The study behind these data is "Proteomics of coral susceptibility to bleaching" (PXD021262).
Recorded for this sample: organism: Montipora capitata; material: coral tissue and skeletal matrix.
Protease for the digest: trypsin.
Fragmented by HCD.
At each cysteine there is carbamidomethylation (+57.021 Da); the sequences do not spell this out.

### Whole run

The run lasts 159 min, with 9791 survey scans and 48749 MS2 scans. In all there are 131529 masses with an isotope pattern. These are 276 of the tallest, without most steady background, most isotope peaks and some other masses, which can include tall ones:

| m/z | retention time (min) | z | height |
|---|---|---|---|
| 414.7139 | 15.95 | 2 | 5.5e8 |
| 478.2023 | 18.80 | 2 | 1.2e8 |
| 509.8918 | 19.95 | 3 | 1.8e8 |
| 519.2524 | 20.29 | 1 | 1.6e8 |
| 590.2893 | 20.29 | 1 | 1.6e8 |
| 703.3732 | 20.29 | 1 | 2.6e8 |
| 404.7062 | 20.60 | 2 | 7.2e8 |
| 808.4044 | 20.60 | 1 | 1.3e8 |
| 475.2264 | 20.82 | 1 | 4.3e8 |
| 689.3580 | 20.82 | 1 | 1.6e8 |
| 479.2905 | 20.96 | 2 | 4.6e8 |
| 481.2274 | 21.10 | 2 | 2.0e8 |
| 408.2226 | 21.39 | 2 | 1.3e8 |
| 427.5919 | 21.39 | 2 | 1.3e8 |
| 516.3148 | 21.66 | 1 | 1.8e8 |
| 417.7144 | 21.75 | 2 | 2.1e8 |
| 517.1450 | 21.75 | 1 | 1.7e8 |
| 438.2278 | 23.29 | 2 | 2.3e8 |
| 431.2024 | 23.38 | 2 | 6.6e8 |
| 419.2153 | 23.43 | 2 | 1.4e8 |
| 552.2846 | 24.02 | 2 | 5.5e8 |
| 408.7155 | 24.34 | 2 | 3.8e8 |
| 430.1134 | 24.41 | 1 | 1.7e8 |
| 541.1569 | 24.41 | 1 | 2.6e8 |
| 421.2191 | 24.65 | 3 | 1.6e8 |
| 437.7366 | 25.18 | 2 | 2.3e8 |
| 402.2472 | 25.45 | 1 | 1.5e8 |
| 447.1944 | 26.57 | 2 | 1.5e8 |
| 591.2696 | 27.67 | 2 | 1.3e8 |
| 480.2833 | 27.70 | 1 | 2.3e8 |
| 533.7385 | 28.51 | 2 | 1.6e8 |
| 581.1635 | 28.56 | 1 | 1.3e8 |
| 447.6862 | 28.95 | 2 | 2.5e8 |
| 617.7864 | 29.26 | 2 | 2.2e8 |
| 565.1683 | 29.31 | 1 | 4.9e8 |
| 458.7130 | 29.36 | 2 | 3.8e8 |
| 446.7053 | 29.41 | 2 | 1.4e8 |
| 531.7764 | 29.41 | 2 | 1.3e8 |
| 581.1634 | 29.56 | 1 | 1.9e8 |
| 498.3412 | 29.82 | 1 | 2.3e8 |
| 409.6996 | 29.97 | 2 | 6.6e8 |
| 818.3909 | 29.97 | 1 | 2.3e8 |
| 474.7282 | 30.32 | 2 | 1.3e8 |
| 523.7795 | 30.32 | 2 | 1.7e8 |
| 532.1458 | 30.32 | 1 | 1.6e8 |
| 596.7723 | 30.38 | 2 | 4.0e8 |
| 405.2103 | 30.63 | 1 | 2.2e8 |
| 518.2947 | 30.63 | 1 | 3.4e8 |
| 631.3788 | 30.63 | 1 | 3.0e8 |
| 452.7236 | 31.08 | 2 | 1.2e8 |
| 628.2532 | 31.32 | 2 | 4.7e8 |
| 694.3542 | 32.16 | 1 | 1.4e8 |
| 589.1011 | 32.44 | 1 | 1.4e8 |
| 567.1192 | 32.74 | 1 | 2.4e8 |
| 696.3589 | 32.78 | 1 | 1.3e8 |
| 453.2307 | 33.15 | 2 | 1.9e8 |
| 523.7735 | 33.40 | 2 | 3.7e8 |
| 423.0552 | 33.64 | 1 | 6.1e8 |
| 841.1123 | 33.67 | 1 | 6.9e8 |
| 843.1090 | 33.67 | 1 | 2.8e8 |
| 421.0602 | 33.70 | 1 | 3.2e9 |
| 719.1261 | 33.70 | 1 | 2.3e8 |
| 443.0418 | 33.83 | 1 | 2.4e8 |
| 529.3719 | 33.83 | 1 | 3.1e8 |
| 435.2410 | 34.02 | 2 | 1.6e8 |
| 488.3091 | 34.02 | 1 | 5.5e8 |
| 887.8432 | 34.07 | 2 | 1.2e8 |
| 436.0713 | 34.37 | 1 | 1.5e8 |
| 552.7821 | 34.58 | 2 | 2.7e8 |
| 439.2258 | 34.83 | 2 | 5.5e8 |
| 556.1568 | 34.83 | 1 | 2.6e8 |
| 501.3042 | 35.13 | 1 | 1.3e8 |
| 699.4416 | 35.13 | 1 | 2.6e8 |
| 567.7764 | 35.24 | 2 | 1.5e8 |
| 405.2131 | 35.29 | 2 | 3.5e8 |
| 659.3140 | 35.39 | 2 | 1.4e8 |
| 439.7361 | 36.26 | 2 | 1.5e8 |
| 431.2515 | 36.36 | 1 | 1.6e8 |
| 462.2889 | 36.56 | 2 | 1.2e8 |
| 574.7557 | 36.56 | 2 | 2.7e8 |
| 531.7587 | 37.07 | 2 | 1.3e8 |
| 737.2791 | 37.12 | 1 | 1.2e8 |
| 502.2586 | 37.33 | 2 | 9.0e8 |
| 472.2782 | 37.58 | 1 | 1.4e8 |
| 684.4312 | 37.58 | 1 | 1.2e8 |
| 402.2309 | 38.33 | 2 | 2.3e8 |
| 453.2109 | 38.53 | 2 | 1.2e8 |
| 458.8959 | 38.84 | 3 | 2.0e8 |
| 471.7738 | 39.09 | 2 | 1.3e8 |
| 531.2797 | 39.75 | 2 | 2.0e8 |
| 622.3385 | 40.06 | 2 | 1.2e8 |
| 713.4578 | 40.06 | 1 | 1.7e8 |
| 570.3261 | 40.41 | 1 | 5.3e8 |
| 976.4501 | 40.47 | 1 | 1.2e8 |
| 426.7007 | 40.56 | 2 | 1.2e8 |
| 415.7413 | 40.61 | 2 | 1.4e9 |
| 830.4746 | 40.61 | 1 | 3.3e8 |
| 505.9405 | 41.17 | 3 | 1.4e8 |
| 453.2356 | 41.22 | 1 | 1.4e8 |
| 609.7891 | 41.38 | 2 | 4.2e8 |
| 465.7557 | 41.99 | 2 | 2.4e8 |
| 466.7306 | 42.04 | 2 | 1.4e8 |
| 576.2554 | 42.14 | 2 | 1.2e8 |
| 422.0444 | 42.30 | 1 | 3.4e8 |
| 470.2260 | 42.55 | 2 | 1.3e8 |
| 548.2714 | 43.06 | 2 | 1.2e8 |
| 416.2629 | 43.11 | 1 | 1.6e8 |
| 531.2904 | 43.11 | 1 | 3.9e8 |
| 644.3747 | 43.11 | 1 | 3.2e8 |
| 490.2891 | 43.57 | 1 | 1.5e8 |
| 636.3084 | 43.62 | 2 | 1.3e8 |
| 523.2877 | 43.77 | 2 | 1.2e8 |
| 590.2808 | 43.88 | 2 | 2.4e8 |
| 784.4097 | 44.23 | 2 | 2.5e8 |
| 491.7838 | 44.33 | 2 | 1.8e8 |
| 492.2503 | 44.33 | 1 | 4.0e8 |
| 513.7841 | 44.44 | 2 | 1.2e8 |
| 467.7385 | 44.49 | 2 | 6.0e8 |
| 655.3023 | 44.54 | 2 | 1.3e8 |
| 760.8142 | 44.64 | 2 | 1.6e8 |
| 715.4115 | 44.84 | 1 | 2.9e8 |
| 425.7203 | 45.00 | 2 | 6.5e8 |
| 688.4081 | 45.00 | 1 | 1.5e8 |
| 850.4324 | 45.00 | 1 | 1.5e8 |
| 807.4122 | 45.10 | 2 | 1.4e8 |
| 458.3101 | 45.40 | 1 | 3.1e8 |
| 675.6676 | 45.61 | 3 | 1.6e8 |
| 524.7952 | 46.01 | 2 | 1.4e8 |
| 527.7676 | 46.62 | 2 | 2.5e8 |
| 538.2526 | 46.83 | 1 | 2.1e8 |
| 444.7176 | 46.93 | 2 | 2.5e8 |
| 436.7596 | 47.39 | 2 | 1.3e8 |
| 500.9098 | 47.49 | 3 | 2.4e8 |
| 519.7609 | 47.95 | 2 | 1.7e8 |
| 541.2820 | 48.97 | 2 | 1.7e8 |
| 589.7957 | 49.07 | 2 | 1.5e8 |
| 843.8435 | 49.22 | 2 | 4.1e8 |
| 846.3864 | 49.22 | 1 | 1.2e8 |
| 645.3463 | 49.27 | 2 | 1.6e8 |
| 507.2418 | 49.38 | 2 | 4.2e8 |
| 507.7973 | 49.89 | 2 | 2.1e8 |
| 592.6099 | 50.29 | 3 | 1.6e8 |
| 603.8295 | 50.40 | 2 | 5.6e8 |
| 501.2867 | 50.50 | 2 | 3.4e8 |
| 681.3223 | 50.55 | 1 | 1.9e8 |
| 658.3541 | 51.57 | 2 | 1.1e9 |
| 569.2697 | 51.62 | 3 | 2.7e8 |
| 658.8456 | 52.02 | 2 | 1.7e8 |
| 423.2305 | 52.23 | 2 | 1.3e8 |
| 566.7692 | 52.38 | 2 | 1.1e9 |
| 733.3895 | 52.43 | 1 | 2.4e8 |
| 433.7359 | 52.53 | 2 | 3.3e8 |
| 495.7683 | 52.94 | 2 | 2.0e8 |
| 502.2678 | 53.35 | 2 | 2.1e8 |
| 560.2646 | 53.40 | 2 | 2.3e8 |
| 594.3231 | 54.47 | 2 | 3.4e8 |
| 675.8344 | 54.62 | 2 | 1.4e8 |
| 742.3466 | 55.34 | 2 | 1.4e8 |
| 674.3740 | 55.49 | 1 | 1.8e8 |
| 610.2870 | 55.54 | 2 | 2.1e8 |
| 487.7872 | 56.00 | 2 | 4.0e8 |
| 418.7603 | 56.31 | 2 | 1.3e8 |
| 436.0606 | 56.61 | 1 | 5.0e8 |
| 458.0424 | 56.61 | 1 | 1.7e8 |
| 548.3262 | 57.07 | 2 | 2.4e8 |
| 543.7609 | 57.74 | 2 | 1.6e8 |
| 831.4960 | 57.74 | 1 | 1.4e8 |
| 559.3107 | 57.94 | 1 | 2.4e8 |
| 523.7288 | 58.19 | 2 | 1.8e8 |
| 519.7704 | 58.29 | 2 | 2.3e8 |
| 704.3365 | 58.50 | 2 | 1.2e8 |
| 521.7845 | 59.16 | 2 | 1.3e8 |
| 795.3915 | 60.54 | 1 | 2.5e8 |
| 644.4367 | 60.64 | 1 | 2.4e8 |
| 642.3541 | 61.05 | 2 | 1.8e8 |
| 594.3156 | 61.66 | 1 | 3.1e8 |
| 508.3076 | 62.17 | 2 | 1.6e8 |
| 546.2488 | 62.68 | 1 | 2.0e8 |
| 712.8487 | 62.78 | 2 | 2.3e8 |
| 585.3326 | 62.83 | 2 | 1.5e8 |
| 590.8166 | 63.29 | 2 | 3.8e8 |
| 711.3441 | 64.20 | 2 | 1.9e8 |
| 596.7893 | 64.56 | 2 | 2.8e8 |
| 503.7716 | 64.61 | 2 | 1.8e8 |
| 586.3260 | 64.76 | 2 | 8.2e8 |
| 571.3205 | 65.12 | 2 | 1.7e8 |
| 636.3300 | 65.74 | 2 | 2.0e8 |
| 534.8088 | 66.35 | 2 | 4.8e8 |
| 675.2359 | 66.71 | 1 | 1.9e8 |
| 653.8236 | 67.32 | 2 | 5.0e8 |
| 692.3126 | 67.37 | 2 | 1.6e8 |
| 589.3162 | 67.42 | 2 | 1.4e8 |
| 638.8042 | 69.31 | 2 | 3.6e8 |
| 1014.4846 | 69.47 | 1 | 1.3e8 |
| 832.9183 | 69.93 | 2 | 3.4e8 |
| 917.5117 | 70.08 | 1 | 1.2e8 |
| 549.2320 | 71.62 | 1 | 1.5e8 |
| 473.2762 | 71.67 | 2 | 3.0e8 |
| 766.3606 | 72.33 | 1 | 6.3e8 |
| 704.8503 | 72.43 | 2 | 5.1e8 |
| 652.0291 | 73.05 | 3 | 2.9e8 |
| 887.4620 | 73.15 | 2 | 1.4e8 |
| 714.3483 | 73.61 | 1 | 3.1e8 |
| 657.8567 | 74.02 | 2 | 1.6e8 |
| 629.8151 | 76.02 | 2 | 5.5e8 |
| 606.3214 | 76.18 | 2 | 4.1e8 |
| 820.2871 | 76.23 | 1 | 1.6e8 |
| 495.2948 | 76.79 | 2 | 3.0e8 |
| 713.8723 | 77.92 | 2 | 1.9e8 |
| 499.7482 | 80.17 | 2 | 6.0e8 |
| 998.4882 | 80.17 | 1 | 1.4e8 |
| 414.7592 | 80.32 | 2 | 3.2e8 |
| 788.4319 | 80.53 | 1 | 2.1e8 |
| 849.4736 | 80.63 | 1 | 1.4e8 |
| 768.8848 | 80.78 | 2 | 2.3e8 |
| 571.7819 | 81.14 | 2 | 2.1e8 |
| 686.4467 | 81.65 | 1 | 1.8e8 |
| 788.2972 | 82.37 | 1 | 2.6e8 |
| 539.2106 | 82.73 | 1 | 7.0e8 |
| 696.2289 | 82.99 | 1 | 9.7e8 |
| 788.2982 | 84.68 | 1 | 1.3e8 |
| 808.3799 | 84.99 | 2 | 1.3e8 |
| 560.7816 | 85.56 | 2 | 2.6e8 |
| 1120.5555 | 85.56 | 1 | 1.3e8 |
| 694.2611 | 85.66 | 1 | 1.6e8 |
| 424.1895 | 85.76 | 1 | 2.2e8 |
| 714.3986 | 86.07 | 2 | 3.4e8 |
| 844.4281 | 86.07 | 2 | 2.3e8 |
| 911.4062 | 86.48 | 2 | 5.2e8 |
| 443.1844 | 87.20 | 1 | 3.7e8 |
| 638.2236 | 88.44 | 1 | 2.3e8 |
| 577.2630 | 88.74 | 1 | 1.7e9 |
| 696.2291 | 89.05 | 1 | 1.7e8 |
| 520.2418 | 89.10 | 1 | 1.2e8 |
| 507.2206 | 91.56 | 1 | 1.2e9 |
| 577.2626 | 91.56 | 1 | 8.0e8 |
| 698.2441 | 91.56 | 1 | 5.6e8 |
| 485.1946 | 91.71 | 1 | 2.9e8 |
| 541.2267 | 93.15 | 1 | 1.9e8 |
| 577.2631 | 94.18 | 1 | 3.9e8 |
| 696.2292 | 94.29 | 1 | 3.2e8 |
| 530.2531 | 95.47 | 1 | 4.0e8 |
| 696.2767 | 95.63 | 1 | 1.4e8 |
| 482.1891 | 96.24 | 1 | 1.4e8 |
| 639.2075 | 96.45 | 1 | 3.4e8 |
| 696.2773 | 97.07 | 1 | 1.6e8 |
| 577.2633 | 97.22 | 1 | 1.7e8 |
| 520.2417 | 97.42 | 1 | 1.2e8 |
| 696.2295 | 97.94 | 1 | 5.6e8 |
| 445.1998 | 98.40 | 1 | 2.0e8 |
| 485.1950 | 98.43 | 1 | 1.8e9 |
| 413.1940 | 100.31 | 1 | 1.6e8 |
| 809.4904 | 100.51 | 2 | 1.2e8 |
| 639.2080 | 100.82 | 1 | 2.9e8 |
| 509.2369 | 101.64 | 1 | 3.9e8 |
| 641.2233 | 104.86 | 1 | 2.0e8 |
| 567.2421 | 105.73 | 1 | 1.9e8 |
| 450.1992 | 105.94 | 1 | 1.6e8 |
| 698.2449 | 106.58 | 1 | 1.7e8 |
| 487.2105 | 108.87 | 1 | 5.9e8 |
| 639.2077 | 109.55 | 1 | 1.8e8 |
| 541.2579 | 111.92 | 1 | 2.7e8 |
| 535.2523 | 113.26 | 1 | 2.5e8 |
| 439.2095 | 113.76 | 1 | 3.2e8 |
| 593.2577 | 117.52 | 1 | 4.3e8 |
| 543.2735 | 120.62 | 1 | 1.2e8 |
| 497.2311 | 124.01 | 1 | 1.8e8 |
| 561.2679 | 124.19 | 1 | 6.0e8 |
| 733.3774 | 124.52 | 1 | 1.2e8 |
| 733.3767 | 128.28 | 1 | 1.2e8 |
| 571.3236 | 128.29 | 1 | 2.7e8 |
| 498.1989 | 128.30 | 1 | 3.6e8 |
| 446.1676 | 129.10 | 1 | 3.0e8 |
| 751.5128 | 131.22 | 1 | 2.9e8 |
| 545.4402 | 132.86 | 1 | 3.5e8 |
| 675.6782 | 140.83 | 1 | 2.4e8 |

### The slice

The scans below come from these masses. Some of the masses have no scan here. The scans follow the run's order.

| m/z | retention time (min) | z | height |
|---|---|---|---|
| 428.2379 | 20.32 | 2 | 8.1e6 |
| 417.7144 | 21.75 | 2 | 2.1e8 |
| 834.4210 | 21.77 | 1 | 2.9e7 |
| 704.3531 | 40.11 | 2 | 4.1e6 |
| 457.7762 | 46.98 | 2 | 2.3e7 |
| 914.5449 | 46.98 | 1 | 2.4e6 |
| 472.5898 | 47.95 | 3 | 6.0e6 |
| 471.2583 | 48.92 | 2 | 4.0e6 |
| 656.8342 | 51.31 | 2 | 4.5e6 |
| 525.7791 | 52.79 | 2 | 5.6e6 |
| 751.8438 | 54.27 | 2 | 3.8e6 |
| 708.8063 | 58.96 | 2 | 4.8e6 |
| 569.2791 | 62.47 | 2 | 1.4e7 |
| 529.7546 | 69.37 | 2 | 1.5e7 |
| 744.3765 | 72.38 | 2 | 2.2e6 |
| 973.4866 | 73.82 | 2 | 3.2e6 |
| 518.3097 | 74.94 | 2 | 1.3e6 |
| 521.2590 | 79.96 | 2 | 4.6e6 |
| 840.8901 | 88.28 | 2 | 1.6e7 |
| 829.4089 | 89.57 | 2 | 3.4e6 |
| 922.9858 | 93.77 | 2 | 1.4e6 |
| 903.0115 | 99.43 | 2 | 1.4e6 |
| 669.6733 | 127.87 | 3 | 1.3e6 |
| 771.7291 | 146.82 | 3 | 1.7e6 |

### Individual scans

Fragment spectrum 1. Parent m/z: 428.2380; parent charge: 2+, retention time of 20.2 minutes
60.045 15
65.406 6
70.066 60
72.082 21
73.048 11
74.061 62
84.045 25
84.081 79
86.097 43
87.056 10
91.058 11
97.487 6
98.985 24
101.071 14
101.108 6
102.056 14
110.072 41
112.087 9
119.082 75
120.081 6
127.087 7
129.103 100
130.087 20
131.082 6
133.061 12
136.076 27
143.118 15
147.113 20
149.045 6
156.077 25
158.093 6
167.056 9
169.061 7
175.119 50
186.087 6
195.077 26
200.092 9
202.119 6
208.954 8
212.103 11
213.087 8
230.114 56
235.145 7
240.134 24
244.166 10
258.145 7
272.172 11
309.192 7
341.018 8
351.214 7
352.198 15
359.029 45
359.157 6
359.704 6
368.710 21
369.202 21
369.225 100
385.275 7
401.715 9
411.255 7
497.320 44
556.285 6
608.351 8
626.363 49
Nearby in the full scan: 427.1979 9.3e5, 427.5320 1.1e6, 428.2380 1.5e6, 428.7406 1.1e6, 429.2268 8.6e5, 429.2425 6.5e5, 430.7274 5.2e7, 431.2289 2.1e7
Potential peptides: {"TQEKPPR": 0.98}
What each peak is: 70.066 is immonium P, 74.061 is a1, 84.045 is immonium E-H2O, 84.081 is immonium K-NH3, 101.071 is immonium Q, 101.108 is immonium K, 102.056 is immonium E, 112.087 is immonium R-NH3, 158.093 is y1-NH3, 175.119 is y1, 202.119 is a2, 212.103 is b2-H2O, 213.087 is b2-NH3, 230.114 is b2, 272.172 is y2, 351.214 is y3-H2O, 352.198 is y3-NH3, 359.157 is b3, 368.710 is y6-H2O^2, 369.202 is y6-NH3^2, 369.225 is y3, 497.320 is y4, 608.351 is y5-H2O, 626.363 is y5

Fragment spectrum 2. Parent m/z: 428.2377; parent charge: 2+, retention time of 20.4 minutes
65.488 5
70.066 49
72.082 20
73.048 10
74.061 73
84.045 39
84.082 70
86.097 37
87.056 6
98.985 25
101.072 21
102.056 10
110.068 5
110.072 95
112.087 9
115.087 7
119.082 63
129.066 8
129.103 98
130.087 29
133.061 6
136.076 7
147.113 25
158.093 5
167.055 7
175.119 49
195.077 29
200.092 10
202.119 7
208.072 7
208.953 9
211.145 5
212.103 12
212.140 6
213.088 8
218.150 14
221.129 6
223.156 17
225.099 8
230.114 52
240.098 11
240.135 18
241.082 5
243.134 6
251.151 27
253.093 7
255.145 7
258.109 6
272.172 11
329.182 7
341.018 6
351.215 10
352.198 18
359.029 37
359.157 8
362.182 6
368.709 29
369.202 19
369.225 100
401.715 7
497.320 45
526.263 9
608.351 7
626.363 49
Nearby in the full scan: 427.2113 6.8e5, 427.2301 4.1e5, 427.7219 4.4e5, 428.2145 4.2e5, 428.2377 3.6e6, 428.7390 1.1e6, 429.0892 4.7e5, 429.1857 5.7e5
The same precursor as scan 1 and at about the same time. The peaks in common include that scan's b2, b3, y1, y2, y3, y4 and y5.
Potential peptides: {"TQEKPPR": 0.99}
What each peak is: 70.066 is immonium P, 74.061 is a1, 84.045 is immonium E-H2O, 84.082 is immonium K-NH3, 101.072 is immonium Q, 102.056 is immonium E, 112.087 is immonium R-NH3, 158.093 is y1-NH3, 175.119 is y1, 202.119 is a2, 212.103 is b2-H2O, 213.088 is b2-NH3, 230.114 is b2, 255.145 is y2-NH3, 272.172 is y2, 351.215 is y3-H2O, 352.198 is y3-NH3, 359.157 is b3, 368.709 is y6-H2O^2, 369.202 is y6-NH3^2, 369.225 is y3, 497.320 is y4, 608.351 is y5-H2O, 626.363 is y5

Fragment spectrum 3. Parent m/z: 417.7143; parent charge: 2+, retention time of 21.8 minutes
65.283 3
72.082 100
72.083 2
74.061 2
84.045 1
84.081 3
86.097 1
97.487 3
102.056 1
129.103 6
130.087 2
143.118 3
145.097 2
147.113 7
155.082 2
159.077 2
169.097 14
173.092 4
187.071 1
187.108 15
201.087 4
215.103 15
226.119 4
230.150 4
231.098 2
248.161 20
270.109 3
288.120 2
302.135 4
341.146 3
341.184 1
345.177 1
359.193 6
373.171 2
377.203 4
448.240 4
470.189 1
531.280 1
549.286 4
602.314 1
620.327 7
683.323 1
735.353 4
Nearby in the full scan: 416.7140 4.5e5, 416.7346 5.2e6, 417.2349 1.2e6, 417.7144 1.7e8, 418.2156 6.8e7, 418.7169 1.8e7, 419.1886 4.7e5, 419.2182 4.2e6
Potential peptides: {"VDATAETK": 0.99}
What each peak is: 72.082 is immonium V, 74.061 is immonium T, 84.045 is immonium E-H2O, 84.081 is immonium K-NH3, 102.056 is immonium E, 129.103 is y1-H2O, 130.087 is y1-NH3, 145.097 is AT-CO internal, 147.113 is y1, 155.082 is AT-H2O internal, 159.077 is DA-CO internal, 173.092 is AT internal, 187.071 is DA internal, 187.108 is a2, 201.087 is AE internal, 215.103 is b2, 230.150 is y2-H2O, 231.098 is ET internal, 248.161 is y2, 270.109 is DAT-H2O internal, 288.120 is DAT internal, 302.135 is TAE internal, 359.193 is y3-H2O, 373.171 is ATAE internal, 377.203 is y3, 448.240 is y4, 531.280 is y5-H2O, 549.286 is y5, 602.314 is y6-H2O, 620.327 is y6, 735.353 is y7

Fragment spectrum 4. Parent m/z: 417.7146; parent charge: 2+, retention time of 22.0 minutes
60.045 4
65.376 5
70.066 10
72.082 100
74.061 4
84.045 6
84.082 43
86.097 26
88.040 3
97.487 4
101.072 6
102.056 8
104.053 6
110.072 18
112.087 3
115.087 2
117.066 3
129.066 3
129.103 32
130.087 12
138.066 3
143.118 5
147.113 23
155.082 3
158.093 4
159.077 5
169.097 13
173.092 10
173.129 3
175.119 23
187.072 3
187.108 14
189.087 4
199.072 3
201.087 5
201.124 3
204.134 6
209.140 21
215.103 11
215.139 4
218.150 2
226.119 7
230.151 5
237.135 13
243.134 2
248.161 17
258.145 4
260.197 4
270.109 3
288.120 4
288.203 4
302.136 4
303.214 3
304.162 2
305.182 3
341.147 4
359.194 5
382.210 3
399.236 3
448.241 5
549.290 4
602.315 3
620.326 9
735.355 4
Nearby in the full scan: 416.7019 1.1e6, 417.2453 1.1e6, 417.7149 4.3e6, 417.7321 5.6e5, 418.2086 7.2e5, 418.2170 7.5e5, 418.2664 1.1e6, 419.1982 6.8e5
Same precursor as scan 3 and at about the same time. Recurring here: that scan's b2, y1, y2, y4, y5, y6 and y7.
Potential peptides: {"VDATAETK": 0.99}
What each peak is: 72.082 is immonium V, 74.061 is immonium T, 84.045 is immonium E-H2O, 84.082 is immonium K-NH3, 88.040 is immonium D, 102.056 is immonium E, 129.103 is y1-H2O, 130.087 is y1-NH3, 147.113 is y1, 187.108 is a2, 215.103 is b2, 230.151 is y2-H2O, 248.161 is y2, 258.145 is a3, 270.109 is DAT-H2O internal, 288.120 is DAT internal, 302.136 is TAE internal, 359.194 is y3-H2O, 448.241 is y4, 549.290 is y5, 602.315 is y6-H2O, 620.326 is y6, 735.355 is y7

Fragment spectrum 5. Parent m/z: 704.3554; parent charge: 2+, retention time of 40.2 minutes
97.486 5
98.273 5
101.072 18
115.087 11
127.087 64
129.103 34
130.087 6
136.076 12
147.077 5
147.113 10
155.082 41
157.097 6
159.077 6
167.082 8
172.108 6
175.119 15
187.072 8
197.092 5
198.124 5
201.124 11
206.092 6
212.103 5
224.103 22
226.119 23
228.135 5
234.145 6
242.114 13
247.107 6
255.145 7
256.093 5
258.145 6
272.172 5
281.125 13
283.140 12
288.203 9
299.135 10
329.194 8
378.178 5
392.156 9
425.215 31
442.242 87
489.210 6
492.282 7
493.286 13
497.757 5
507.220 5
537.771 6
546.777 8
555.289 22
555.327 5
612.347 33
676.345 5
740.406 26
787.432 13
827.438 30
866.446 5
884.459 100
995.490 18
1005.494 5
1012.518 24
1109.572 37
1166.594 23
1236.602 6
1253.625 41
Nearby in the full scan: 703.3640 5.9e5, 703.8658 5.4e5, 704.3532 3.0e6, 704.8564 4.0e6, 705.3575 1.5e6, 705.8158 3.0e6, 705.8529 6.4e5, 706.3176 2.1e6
Potential peptides: {"GPSGPQGSQGLP[Oxidation]GPR": 0.90}
What each peak is: 101.072 is immonium Q, 127.087 is a2, 155.082 is b2, 175.119 is y1, 198.124 is PQ-CO internal, 224.103 is b3-H2O, 226.119 is PQ internal, 242.114 is b3, 255.145 is y2-NH3, 272.172 is y2, 281.125 is b4-H2O, 283.140 is GPQ internal, 299.135 is b4, 329.194 is y3, 378.178 is b5-H2O, 425.215 is y4-NH3, 442.242 is y4, 497.757 is y10-H2O^2, 507.220 is b6-NH3, 546.777 is y11-NH3^2, 555.289 is y11^2, 555.327 is y5, 612.347 is y6, 740.406 is y7, 827.438 is y8, 866.446 is y9-H2O, 884.459 is y9, 995.490 is y10-NH3, 1012.518 is y10, 1109.572 is y11, 1166.594 is y12, 1236.602 is y13-NH3, 1253.625 is y13

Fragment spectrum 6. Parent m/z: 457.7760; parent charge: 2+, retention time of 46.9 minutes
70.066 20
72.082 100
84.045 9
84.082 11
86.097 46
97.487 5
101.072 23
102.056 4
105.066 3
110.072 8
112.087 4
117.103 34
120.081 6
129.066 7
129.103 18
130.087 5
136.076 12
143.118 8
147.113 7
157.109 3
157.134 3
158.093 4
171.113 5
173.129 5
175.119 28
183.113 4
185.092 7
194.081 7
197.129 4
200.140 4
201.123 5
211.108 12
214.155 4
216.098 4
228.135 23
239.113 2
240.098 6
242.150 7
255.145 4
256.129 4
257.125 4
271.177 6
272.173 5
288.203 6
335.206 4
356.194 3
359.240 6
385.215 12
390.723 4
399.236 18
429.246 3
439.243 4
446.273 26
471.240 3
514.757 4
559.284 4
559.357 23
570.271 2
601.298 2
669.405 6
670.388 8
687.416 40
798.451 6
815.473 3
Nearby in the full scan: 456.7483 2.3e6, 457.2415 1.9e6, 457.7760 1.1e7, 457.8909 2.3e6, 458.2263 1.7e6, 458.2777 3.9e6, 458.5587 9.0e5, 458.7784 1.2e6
Potential peptides: {"VQQLSAIR": 0.99}
What each peak is: 72.082 is immonium V, 84.045 is immonium Q-NH3, 86.097 is immonium L/I, 101.072 is immonium Q, 112.087 is immonium R-NH3, 157.109 is y1-H2O, 158.093 is y1-NH3, 173.129 is LS-CO internal, 175.119 is y1, 183.113 is LS-H2O internal, 200.140 is a2, 201.123 is LS internal, 211.108 is b2-NH3, 214.155 is QL-CO internal, 228.135 is b2, 242.150 is QL internal, 257.125 is QQ internal, 271.177 is y2-NH3, 288.203 is y2, 335.206 is y6-H2O^2, 356.194 is b3, 359.240 is y3, 399.236 is y7-H2O^2, 429.246 is y4-NH3, 446.273 is y4, 559.357 is y5, 669.405 is y6-H2O, 670.388 is y6-NH3, 687.416 is y6, 798.451 is y7-NH3, 815.473 is y7

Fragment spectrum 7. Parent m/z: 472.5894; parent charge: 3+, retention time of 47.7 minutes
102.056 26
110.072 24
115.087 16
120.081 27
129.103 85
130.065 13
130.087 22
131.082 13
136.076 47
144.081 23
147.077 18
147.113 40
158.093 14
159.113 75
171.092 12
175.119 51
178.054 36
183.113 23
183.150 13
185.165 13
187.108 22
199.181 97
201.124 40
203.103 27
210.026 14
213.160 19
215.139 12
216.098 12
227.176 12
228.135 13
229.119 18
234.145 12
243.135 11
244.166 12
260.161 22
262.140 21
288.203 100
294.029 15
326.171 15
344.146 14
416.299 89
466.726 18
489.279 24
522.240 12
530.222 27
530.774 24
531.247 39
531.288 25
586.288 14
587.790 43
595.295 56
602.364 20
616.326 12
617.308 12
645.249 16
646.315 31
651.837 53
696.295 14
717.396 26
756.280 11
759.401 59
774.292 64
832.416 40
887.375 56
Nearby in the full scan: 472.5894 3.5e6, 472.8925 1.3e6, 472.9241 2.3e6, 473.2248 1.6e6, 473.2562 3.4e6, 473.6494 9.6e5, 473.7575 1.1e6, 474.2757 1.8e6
Potential peptides: {"IIEEREDDLRK": 0.99}
What each peak is: 102.056 is immonium E, 129.103 is y1-H2O, 130.087 is y1-NH3, 147.113 is y1, 199.181 is a2, 227.176 is b2, 344.146 is DDL internal, 416.299 is y3, 530.222 is ERED internal, 530.774 is y8^2, 586.288 is y9-H2O^2, 595.295 is y9^2, 651.837 is y10^2

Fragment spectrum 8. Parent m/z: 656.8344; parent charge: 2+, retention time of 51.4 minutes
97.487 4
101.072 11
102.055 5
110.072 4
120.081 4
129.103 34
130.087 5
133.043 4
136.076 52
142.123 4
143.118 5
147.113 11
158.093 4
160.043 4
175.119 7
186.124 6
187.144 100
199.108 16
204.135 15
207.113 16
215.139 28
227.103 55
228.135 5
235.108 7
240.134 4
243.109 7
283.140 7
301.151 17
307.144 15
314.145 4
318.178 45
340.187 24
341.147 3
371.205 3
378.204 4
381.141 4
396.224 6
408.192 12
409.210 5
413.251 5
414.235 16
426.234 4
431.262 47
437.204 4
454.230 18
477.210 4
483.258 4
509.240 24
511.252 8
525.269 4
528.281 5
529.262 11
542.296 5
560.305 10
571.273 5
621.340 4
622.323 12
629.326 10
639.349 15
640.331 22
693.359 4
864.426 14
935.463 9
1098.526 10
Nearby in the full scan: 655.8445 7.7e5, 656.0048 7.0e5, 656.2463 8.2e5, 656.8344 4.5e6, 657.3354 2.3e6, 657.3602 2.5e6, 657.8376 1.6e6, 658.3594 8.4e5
Potential peptides: {"TIYAGNAITTCK": 0.99}
What each peak is: 129.103 is y1-H2O, 130.087 is y1-NH3, 133.043 is immonium C(cam), 136.076 is immonium Y, 147.113 is y1, 187.144 is a2, 215.139 is b2, 243.109 is AGN internal, 307.144 is y2, 314.145 is AGNA internal, 378.204 is b3, 408.192 is y3, 509.240 is y4, 622.323 is y5, 693.359 is y6, 864.426 is y8, 935.463 is y9, 1098.526 is y10

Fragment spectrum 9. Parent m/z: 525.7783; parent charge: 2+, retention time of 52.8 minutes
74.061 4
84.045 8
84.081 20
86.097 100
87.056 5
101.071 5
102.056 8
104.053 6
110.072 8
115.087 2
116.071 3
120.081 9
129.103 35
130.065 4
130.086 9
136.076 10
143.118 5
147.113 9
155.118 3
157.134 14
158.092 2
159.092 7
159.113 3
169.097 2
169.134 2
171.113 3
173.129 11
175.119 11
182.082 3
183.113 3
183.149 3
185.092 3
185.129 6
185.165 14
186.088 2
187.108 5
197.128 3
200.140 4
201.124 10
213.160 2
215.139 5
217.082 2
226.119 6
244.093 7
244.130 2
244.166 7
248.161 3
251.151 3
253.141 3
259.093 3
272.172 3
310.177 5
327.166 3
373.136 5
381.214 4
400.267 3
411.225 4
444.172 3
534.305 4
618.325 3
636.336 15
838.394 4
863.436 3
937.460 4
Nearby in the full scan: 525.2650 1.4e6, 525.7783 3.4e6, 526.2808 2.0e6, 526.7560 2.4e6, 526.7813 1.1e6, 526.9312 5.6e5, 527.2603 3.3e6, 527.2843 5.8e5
Potential peptides: {"LVEFENATK": 0.85}
What each peak is: 74.061 is immonium T, 84.045 is immonium E-H2O, 84.081 is immonium K-NH3, 86.097 is immonium L/I, 87.056 is immonium N, 102.056 is immonium E, 120.081 is immonium F, 129.103 is y1-H2O, 130.086 is y1-NH3, 147.113 is y1, 185.165 is a2, 213.160 is b2, 248.161 is y2, 838.394 is y7, 937.460 is y8

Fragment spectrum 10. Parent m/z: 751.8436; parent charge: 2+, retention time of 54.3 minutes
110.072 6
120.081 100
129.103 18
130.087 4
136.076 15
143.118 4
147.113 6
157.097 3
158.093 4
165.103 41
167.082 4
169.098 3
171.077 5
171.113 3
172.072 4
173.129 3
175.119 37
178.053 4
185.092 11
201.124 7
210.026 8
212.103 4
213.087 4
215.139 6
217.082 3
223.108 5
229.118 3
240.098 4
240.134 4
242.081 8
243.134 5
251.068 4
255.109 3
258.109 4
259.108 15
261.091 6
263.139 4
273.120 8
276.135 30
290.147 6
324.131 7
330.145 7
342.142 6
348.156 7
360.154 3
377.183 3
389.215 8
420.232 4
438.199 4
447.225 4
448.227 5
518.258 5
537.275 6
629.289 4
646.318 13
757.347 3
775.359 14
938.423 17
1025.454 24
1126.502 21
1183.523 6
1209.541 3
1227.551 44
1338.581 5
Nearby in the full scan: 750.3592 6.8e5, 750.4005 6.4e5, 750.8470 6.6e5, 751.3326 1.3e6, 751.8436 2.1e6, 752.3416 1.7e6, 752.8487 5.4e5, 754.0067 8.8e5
Potential peptides: {"FQTTSYEQEVDR": 0.99}
What each peak is: 120.081 is immonium F, 136.076 is immonium Y, 158.093 is y1-NH3, 175.119 is y1, 201.124 is EV-CO internal, 229.118 is EV internal, 240.098 is EQ-H2O internal, 258.109 is EQ internal, 259.108 is b2-NH3, 273.120 is y2-NH3, 276.135 is b2, 290.147 is y2, 360.154 is b3-NH3, 377.183 is b3, 389.215 is y3, 518.258 is y4, 629.289 is y5-NH3, 646.318 is y5, 757.347 is y6-H2O, 775.359 is y6, 938.423 is y7, 1025.454 is y8, 1126.502 is y9, 1209.541 is y10-H2O, 1227.551 is y10, 1338.581 is y11-NH3

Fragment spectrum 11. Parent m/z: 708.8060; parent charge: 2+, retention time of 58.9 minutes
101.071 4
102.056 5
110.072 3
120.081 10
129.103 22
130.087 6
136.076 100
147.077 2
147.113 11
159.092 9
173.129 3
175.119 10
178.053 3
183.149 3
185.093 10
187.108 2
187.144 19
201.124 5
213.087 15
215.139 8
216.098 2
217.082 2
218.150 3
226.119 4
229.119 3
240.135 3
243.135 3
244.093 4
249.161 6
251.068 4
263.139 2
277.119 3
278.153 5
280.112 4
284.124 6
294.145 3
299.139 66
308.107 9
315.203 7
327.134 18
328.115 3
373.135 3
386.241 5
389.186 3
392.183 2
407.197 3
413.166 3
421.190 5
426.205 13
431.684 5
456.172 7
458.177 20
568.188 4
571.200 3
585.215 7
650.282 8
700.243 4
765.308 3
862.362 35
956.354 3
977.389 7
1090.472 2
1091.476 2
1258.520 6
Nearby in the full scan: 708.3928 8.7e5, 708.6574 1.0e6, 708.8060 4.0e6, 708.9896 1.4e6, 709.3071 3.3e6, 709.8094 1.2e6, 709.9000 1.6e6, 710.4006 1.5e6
Potential peptides: {"YYIDPDNEEMK": 0.99}
What each peak is: 102.056 is immonium E, 129.103 is y1-H2O, 130.087 is y1-NH3, 136.076 is immonium Y, 147.113 is y1, 185.093 is DP-CO internal, 201.124 is ID-CO internal, 213.087 is DP internal, 216.098 is NE-CO internal, 229.119 is ID internal, 244.093 is NE internal, 278.153 is y2, 299.139 is a2, 327.134 is b2, 328.115 is DPD internal, 373.135 is NEE internal, 389.186 is y3-H2O, 392.183 is YID internal, 407.197 is y3, 431.684 is y7^2, 456.172 is PDNE internal, 585.215 is PDNEE internal, 650.282 is y5, 765.308 is y6, 862.362 is y7, 977.389 is y8, 1090.472 is y9, 1091.476 is y9+i

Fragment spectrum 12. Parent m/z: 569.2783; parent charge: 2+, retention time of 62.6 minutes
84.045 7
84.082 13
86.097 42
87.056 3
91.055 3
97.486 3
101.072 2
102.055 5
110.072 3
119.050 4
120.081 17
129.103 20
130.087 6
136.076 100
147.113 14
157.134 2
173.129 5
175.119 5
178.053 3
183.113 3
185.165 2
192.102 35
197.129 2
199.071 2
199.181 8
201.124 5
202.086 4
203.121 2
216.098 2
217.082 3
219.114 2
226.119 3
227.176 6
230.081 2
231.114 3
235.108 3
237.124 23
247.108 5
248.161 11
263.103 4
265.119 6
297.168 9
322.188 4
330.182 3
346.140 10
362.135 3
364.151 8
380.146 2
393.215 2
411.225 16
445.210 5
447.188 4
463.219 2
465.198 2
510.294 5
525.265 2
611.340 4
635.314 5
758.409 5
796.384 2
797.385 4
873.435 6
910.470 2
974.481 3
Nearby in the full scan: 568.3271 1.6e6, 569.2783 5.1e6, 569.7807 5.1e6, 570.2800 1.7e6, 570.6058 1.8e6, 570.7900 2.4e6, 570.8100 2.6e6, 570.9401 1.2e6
Potential peptides: {"YTDFTVYTK": 0.99}
What each peak is: 84.082 is immonium K-NH3, 120.081 is immonium F, 129.103 is y1-H2O, 130.087 is y1-NH3, 136.076 is immonium Y, 147.113 is y1, 173.129 is TV-CO internal, 183.113 is TV-H2O internal, 199.071 is TD-H2O internal, 201.124 is TV internal, 217.082 is TD internal, 235.108 is DF-CO internal, 237.124 is a2, 247.108 is b2-H2O, 248.161 is y2, 263.103 is DF internal, 265.119 is b2, 297.168 is y5-H2O^2, 346.140 is TDF-H2O internal, 362.135 is b3-H2O, 364.151 is TDF internal, 380.146 is b3, 393.215 is y3-H2O, 411.225 is y3, 463.219 is DFTV internal, 465.198 is TDFT internal, 510.294 is y4, 611.340 is y5, 758.409 is y6, 873.435 is y7, 974.481 is y8

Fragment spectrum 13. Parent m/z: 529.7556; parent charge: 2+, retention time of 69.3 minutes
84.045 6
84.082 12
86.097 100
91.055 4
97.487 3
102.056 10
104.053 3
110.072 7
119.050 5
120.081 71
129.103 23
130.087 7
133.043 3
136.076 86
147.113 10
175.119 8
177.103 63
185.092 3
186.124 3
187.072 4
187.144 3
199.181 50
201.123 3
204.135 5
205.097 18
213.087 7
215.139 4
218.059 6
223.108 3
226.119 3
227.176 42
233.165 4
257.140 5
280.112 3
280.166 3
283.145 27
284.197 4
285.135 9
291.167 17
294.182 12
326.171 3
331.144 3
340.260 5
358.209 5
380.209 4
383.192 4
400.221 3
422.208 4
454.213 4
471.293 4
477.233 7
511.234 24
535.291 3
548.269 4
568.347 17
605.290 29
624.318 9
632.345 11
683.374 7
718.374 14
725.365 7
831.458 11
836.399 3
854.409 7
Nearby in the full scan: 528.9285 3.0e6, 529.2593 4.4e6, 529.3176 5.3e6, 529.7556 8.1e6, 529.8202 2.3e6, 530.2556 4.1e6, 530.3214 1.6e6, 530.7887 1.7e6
Potential peptides: {"YFDPLGM[Oxidation]AK as its M+1 isotope": 0.45}
What each peak is: 84.082 is immonium K-NH3, 86.097 is immonium L/I, 104.053 is immonium M, 120.081 is immonium F, 129.103 is y1-H2O, 130.087 is y1-NH3, 136.076 is immonium Y, 147.113 is y1, 201.123 is y2-NH3, 283.145 is a2, 326.171 is DPL internal, 358.209 is y4-CH4SO, 383.192 is DPLG internal, 422.208 is y4, 471.293 is y5-CH4SO, 535.291 is y5, 568.347 is y6-CH4SO, 632.345 is y6, 683.374 is y7-CH4SO

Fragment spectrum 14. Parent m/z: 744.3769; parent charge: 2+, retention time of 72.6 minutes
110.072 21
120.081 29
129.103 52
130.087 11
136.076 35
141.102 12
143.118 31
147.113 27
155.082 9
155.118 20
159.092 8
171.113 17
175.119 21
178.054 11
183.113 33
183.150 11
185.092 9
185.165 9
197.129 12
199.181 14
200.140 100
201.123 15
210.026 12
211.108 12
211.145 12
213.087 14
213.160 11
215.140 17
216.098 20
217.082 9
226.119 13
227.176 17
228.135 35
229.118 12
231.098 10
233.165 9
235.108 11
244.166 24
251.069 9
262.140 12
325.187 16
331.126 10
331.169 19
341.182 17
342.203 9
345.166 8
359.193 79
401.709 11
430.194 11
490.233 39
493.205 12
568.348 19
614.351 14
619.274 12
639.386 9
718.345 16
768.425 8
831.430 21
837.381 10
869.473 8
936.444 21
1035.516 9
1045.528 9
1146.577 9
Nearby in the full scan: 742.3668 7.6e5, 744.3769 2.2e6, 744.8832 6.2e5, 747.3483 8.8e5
Potential peptides: {"NLNTDVIVEMPDK": 0.99}
What each peak is: 129.103 is y1-H2O, 130.087 is y1-NH3, 147.113 is y1, 200.140 is a2, 211.108 is b2-NH3, 228.135 is b2, 262.140 is y2, 331.126 is NTD internal, 341.182 is y3-H2O, 342.203 is IVE internal, 359.193 is y3, 430.194 is NTDV internal, 490.233 is y4, 619.274 is y5, 718.345 is y6, 831.430 is y7, 869.473 is b8, 1045.528 is y9, 1146.577 is y10

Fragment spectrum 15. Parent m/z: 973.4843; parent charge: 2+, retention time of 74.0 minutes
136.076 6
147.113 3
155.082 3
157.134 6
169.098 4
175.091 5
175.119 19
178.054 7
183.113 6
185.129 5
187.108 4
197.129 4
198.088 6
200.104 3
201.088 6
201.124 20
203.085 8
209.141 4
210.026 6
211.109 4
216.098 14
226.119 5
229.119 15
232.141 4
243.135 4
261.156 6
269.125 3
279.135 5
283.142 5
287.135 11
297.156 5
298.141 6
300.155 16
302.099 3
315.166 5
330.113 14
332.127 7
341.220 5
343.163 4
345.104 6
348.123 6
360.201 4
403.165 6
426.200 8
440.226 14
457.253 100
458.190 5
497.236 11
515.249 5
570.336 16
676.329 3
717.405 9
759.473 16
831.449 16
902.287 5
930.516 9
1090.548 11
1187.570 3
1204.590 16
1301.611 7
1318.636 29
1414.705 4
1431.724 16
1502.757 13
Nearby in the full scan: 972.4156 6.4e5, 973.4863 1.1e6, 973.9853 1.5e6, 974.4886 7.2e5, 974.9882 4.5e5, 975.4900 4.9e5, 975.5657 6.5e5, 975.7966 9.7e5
Potential peptides: {"EVSQALNNCVNFLPGQR": 0.99}
What each peak is: 155.082 is PG internal, 157.134 is AL-CO internal, 169.098 is VS-H2O internal, 175.119 is y1, 185.129 is AL internal, 187.108 is VS internal, 198.088 is SQ-H2O internal, 200.104 is QA internal, 201.124 is a2, 211.109 is b2-H2O, 216.098 is SQ internal, 229.119 is b2, 269.125 is SQA-H2O internal, 283.142 is PGQ internal, 287.135 is SQA internal, 297.156 is VSQ-H2O internal, 298.141 is b3-H2O, 315.166 is VSQ internal, 360.201 is y3, 426.200 is b4-H2O, 440.226 is y4-NH3, 457.253 is y4, 497.236 is b5-H2O, 515.249 is b5, 570.336 is y5, 717.405 is y6, 831.449 is y7, 930.516 is y8, 1090.548 is y9, 1187.570 is y10-NH3, 1204.590 is y10, 1301.611 is y11-NH3, 1318.636 is y11, 1431.724 is y12, 1502.757 is y13

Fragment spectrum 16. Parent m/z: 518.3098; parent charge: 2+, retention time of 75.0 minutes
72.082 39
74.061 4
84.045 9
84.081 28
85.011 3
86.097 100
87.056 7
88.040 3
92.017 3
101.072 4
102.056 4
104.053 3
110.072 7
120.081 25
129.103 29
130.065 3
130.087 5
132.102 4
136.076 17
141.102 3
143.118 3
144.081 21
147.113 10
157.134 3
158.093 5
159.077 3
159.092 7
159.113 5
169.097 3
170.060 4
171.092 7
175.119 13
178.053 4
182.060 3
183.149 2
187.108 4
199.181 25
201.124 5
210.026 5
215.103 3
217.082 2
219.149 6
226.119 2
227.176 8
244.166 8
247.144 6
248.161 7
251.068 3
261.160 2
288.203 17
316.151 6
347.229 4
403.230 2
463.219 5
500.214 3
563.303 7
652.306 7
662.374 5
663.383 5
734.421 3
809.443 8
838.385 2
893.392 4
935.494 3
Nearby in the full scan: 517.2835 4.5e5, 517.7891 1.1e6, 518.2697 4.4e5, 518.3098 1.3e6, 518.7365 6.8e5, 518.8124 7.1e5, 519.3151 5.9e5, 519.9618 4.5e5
Potential peptides: {"ILFVTDVTK": 0.85}
What each peak is: 72.082 is immonium V, 74.061 is immonium T, 84.081 is immonium K-NH3, 86.097 is immonium L/I, 88.040 is immonium D, 120.081 is immonium F, 129.103 is y1-H2O, 130.087 is y1-NH3, 147.113 is y1, 187.108 is DV-CO internal, 199.181 is a2, 201.124 is VT internal, 215.103 is DV internal, 217.082 is TD internal, 219.149 is FV-CO internal, 227.176 is b2, 247.144 is FV internal, 248.161 is y2, 261.160 is LF internal, 316.151 is VTD internal, 347.229 is y3, 463.219 is FVTD internal, 563.303 is y5, 662.374 is y6, 809.443 is y7

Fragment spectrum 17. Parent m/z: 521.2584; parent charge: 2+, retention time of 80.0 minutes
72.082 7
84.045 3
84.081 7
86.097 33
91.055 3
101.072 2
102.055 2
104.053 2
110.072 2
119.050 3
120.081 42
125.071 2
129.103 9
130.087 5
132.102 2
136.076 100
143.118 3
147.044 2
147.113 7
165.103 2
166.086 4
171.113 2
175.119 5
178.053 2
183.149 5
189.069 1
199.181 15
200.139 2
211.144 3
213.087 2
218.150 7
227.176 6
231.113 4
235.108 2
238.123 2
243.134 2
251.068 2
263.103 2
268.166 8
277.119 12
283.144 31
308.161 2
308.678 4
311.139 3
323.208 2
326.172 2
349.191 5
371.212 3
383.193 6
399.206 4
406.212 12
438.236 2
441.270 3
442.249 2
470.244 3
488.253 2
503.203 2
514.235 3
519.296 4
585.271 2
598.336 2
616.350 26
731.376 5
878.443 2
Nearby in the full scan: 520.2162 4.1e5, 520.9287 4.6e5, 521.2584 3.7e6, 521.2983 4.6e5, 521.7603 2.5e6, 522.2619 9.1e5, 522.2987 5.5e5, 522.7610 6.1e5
Potential peptides: {"YFDPLGMAK": 0.99}
What each peak is: 84.081 is immonium K-NH3, 86.097 is immonium L/I, 104.053 is immonium M, 120.081 is immonium F, 129.103 is y1-H2O, 130.087 is y1-NH3, 136.076 is immonium Y, 143.118 is LG-CO internal, 147.113 is y1, 171.113 is LG internal, 183.149 is PL-CO internal, 189.069 is GM internal, 200.139 is y2-H2O, 211.144 is PL internal, 213.087 is DP internal, 218.150 is y2, 235.108 is FD-CO internal, 263.103 is FD internal, 268.166 is PLG internal, 283.144 is a2, 308.678 is y6^2, 311.139 is b2, 326.172 is DPL internal, 349.191 is y3, 383.193 is DPLG internal, 399.206 is PLGM internal, 406.212 is y4, 470.244 is PLGMA internal, 519.296 is y5, 616.350 is y6, 731.376 is y7, 878.443 is y8

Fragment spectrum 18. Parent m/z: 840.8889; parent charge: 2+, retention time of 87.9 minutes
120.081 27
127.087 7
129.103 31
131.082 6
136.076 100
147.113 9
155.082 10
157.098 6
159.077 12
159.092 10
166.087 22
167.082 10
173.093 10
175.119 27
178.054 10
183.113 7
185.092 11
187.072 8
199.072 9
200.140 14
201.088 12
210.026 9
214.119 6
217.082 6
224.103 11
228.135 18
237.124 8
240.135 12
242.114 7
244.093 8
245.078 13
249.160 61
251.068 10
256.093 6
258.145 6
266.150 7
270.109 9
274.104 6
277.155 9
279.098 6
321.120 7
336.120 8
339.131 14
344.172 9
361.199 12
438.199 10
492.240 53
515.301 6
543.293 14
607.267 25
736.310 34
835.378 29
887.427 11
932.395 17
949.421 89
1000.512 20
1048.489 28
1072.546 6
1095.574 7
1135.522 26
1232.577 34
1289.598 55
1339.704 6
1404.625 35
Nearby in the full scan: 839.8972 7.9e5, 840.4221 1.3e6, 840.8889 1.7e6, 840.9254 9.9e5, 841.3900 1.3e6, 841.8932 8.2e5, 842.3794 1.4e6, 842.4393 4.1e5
Potential peptides: {"LYDGPSVNVEDMWR": 0.99}
What each peak is: 127.087 is GP-CO internal, 136.076 is immonium Y, 155.082 is GP internal, 157.098 is PS-CO internal, 159.092 is immonium W, 167.082 is PS-H2O internal, 175.119 is y1, 185.092 is PS internal, 214.119 is VN internal, 217.082 is ED-CO internal, 224.103 is GPS-H2O internal, 242.114 is GPS internal, 245.078 is ED internal, 249.160 is a2, 270.109 is DGP internal, 277.155 is b2, 279.098 is YD internal, 336.120 is YDG internal, 344.172 is y2-NH3, 361.199 is y2, 492.240 is y3, 607.267 is y4, 736.310 is y5, 835.378 is y6, 932.395 is y7-NH3, 949.421 is y7, 1048.489 is y8, 1135.522 is y9, 1232.577 is y10, 1289.598 is y11, 1404.625 is y12

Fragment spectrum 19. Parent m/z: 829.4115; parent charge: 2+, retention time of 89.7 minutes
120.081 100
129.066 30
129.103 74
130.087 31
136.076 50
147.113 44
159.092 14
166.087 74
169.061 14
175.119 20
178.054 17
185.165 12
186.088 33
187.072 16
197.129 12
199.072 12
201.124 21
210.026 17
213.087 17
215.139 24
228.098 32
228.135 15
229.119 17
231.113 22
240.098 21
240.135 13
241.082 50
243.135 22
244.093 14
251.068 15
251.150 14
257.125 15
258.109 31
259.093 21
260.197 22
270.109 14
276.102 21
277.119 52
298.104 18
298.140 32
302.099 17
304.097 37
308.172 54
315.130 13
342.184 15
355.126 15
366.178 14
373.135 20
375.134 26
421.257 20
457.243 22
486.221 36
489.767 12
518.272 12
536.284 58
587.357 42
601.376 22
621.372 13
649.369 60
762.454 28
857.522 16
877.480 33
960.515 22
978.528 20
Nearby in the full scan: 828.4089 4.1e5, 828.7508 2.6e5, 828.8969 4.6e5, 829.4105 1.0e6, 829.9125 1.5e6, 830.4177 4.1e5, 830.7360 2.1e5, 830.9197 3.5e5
Potential peptides: {"VAHLDILDTAGQEEF": 0.99}
What each peak is: 120.081 is immonium F, 166.087 is y1, 257.125 is AGQ internal, 277.119 is y2-H2O, 308.172 is b3, 315.130 is GQE internal, 366.178 is HLD internal, 421.257 is b4, 489.767 is b9^2, 518.272 is b5-H2O, 536.284 is b5, 621.372 is a6, 649.369 is b6, 762.454 is b7, 877.480 is b8, 960.515 is b9-H2O, 978.528 is b9

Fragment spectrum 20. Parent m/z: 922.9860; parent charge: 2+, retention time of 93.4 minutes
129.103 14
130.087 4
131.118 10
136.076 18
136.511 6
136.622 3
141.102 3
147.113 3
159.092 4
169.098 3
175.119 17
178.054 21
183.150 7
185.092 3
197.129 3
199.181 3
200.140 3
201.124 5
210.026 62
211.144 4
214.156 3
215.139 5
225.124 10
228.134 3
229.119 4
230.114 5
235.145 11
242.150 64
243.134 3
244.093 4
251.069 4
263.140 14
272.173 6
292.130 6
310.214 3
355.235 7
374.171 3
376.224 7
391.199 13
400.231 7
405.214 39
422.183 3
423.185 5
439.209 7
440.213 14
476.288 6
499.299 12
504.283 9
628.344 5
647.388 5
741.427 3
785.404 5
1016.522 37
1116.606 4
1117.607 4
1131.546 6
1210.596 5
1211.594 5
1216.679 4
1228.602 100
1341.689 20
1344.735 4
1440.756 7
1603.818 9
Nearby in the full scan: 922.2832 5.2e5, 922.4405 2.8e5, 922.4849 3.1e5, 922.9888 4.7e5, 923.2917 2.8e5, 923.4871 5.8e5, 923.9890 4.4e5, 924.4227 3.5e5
Potential peptides: {"IQYVLPDGSMLEVGPAR": 0.99}
What each peak is: 136.076 is immonium Y, 141.102 is PA-CO internal, 169.098 is PA internal, 175.119 is y1, 183.150 is LP-CO internal, 201.124 is EV-CO internal, 211.144 is LP internal, 214.156 is a2, 215.139 is LE-CO internal, 225.124 is b2-NH3, 229.119 is EV internal, 235.145 is YV-CO internal, 242.150 is b2, 243.134 is LE internal, 263.140 is YV internal, 292.130 is QY internal, 310.214 is VLP internal, 376.224 is YVL internal, 391.199 is QYV internal, 400.231 is y4, 405.214 is b3, 476.288 is a4, 499.299 is y5, 504.283 is b4, 628.344 is y6, 741.427 is y7, 1016.522 is y10, 1131.546 is y11, 1210.596 is y12-H2O, 1211.594 is y12-H2O+i, 1228.602 is y12, 1341.689 is y13, 1440.756 is y14, 1603.818 is y15

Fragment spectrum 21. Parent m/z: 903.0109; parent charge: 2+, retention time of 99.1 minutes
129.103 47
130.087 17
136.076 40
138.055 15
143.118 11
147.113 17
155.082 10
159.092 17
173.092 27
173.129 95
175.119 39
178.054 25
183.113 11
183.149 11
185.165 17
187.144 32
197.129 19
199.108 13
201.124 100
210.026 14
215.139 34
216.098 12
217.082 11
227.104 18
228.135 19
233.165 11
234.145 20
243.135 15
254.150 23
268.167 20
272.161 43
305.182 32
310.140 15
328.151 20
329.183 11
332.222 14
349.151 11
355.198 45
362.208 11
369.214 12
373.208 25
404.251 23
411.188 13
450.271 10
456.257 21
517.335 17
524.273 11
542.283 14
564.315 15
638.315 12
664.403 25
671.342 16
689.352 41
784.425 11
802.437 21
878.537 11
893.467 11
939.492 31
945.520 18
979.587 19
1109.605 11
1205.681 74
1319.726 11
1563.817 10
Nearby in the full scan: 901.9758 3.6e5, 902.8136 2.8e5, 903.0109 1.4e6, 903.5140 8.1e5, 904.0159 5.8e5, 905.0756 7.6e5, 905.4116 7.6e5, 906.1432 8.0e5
Potential peptides: {"TVATLNPETTLFIVASK": 0.99}
What each peak is: 129.103 is y1-H2O, 130.087 is y1-NH3, 147.113 is y1, 155.082 is AT-H2O internal, 173.092 is AT internal, 173.129 is a2, 183.113 is b2-H2O, 187.144 is TL-CO internal, 197.129 is TL-H2O internal, 199.108 is PE-CO internal, 201.124 is b2, 215.139 is TL internal, 227.104 is PE internal, 228.135 is LN internal, 234.145 is y2, 254.150 is b3-H2O, 272.161 is b3, 305.182 is y3, 310.140 is PET-H2O internal, 328.151 is PET internal, 329.183 is TLN internal, 355.198 is b4-H2O, 362.208 is TLF internal, 373.208 is b4, 404.251 is y4, 517.335 is y5, 542.283 is PETTL internal, 664.403 is y6, 689.352 is PETTLF internal, 878.537 is y8, 979.587 is y9, 1205.681 is y11, 1319.726 is y12

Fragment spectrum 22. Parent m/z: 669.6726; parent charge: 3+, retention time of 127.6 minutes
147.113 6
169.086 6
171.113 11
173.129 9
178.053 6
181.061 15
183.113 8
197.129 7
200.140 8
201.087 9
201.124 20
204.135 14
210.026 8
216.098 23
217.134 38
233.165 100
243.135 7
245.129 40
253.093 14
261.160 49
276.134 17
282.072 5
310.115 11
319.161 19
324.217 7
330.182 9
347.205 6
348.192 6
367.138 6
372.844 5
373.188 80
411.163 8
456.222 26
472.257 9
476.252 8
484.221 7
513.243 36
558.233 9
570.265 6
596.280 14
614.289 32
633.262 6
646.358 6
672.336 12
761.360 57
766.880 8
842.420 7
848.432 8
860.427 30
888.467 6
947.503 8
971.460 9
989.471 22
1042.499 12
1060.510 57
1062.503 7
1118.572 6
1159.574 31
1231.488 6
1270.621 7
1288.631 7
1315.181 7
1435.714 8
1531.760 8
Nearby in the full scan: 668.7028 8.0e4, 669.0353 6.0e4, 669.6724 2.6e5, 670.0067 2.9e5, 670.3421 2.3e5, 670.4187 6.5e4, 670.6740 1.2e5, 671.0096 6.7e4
Potential peptides: {"FLSQPFQVAEVFTGHDGK": 0.99}
What each peak is: 147.113 is y1, 171.113 is VA internal, 173.129 is LS-CO internal, 183.113 is LS-H2O internal, 201.087 is AE internal, 201.124 is LS internal, 204.135 is y2, 216.098 is SQ internal, 217.134 is PF-CO internal, 233.165 is a2, 245.129 is PF internal, 253.093 is HD internal, 261.160 is b2, 276.134 is FQ internal, 310.115 is GHD internal, 319.161 is y3, 330.182 is b3-H2O, 348.192 is b3, 367.138 is GHDG internal, 373.188 is QPF internal, 411.163 is TGHD internal, 456.222 is y4, 472.257 is PFQV internal, 476.252 is b4, 513.243 is y5, 596.280 is y6-H2O, 614.289 is y6, 672.336 is PFQVAE internal, 761.360 is y7, 842.420 is y8-H2O, 848.432 is b7, 860.427 is y8, 947.503 is b8, 971.460 is y9-H2O, 989.471 is y9, 1042.499 is y10-H2O, 1060.510 is y10, 1159.574 is y11, 1270.621 is y12-NH3, 1531.760 is y14

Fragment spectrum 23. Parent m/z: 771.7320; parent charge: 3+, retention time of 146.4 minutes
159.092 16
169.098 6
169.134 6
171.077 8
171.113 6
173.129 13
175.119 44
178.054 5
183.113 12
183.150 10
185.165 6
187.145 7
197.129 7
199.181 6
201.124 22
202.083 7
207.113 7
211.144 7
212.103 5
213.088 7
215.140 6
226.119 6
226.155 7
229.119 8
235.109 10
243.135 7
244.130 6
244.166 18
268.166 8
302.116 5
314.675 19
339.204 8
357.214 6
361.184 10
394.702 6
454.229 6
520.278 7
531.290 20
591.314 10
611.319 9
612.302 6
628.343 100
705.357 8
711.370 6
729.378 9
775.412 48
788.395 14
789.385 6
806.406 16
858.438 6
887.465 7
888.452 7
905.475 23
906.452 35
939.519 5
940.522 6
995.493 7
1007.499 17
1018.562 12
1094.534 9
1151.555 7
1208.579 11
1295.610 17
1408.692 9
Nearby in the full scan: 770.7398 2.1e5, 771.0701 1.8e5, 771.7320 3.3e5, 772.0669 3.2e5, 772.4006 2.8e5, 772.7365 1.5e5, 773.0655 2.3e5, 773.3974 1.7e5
Potential peptides: {"KDLYANTVLSGGSTMFPGIADR": 0.90}
What each peak is: 171.113 is GI internal, 173.129 is TV-CO internal, 175.119 is y1, 183.113 is TV-H2O internal, 201.124 is TV internal, 202.083 is SGG internal, 207.113 is YA-CO internal, 226.119 is b2-H2O, 229.119 is DL internal, 235.109 is YA internal, 244.130 is b2, 268.166 is PGI internal, 314.675 is y6^2, 339.204 is b3-H2O, 357.214 is b3, 361.184 is y3, 394.702 is b7-H2O^2, 454.229 is PGIAD internal, 520.278 is b4, 531.290 is y5, 591.314 is b5, 611.319 is y6-NH3, 628.343 is y6, 705.357 is b6, 775.412 is y7, 788.395 is b7-H2O, 789.385 is b7-NH3, 806.406 is b7, 887.465 is b8-H2O, 888.452 is b8-NH3, 905.475 is b8, 906.452 is y8, 1007.499 is y9, 1018.562 is b9, 1094.534 is y10, 1151.555 is y11, 1208.579 is y12, 1295.610 is y13, 1408.692 is y14

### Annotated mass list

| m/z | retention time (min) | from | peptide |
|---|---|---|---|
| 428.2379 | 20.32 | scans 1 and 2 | TQEKPPR |
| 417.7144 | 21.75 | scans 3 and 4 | VDATAETK |
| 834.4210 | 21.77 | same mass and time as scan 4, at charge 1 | VDATAETK |
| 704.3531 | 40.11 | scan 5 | GPSGPQGSQGLP[Oxidation]GPR |
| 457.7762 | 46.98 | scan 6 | VQQLSAIR |
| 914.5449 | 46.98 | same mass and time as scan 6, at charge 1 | VQQLSAIR |
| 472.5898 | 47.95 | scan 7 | IIEEREDDLRK |
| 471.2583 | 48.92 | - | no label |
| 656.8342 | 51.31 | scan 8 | TIYAGNAITTCK |
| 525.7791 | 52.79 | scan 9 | LVEFENATK |
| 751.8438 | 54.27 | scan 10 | FQTTSYEQEVDR |
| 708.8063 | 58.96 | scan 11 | YYIDPDNEEMK |
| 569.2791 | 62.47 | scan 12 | YTDFTVYTK |
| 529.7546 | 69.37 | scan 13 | YFDPLGM[Oxidation]AK as its M+1 isotope (only a guess) |
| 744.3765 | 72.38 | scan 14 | NLNTDVIVEMPDK |
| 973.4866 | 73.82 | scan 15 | EVSQALNNCVNFLPGQR |
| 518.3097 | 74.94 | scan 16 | ILFVTDVTK |
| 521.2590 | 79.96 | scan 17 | YFDPLGMAK |
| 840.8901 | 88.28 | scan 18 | LYDGPSVNVEDMWR |
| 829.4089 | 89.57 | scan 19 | VAHLDILDTAGQEEF |
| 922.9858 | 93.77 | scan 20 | IQYVLPDGSMLEVGPAR |
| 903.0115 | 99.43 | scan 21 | TVATLNPETTLFIVASK |
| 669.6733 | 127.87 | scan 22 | FLSQPFQVAEVFTGHDGK |
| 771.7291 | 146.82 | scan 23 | KDLYANTVLSGGSTMFPGIADR |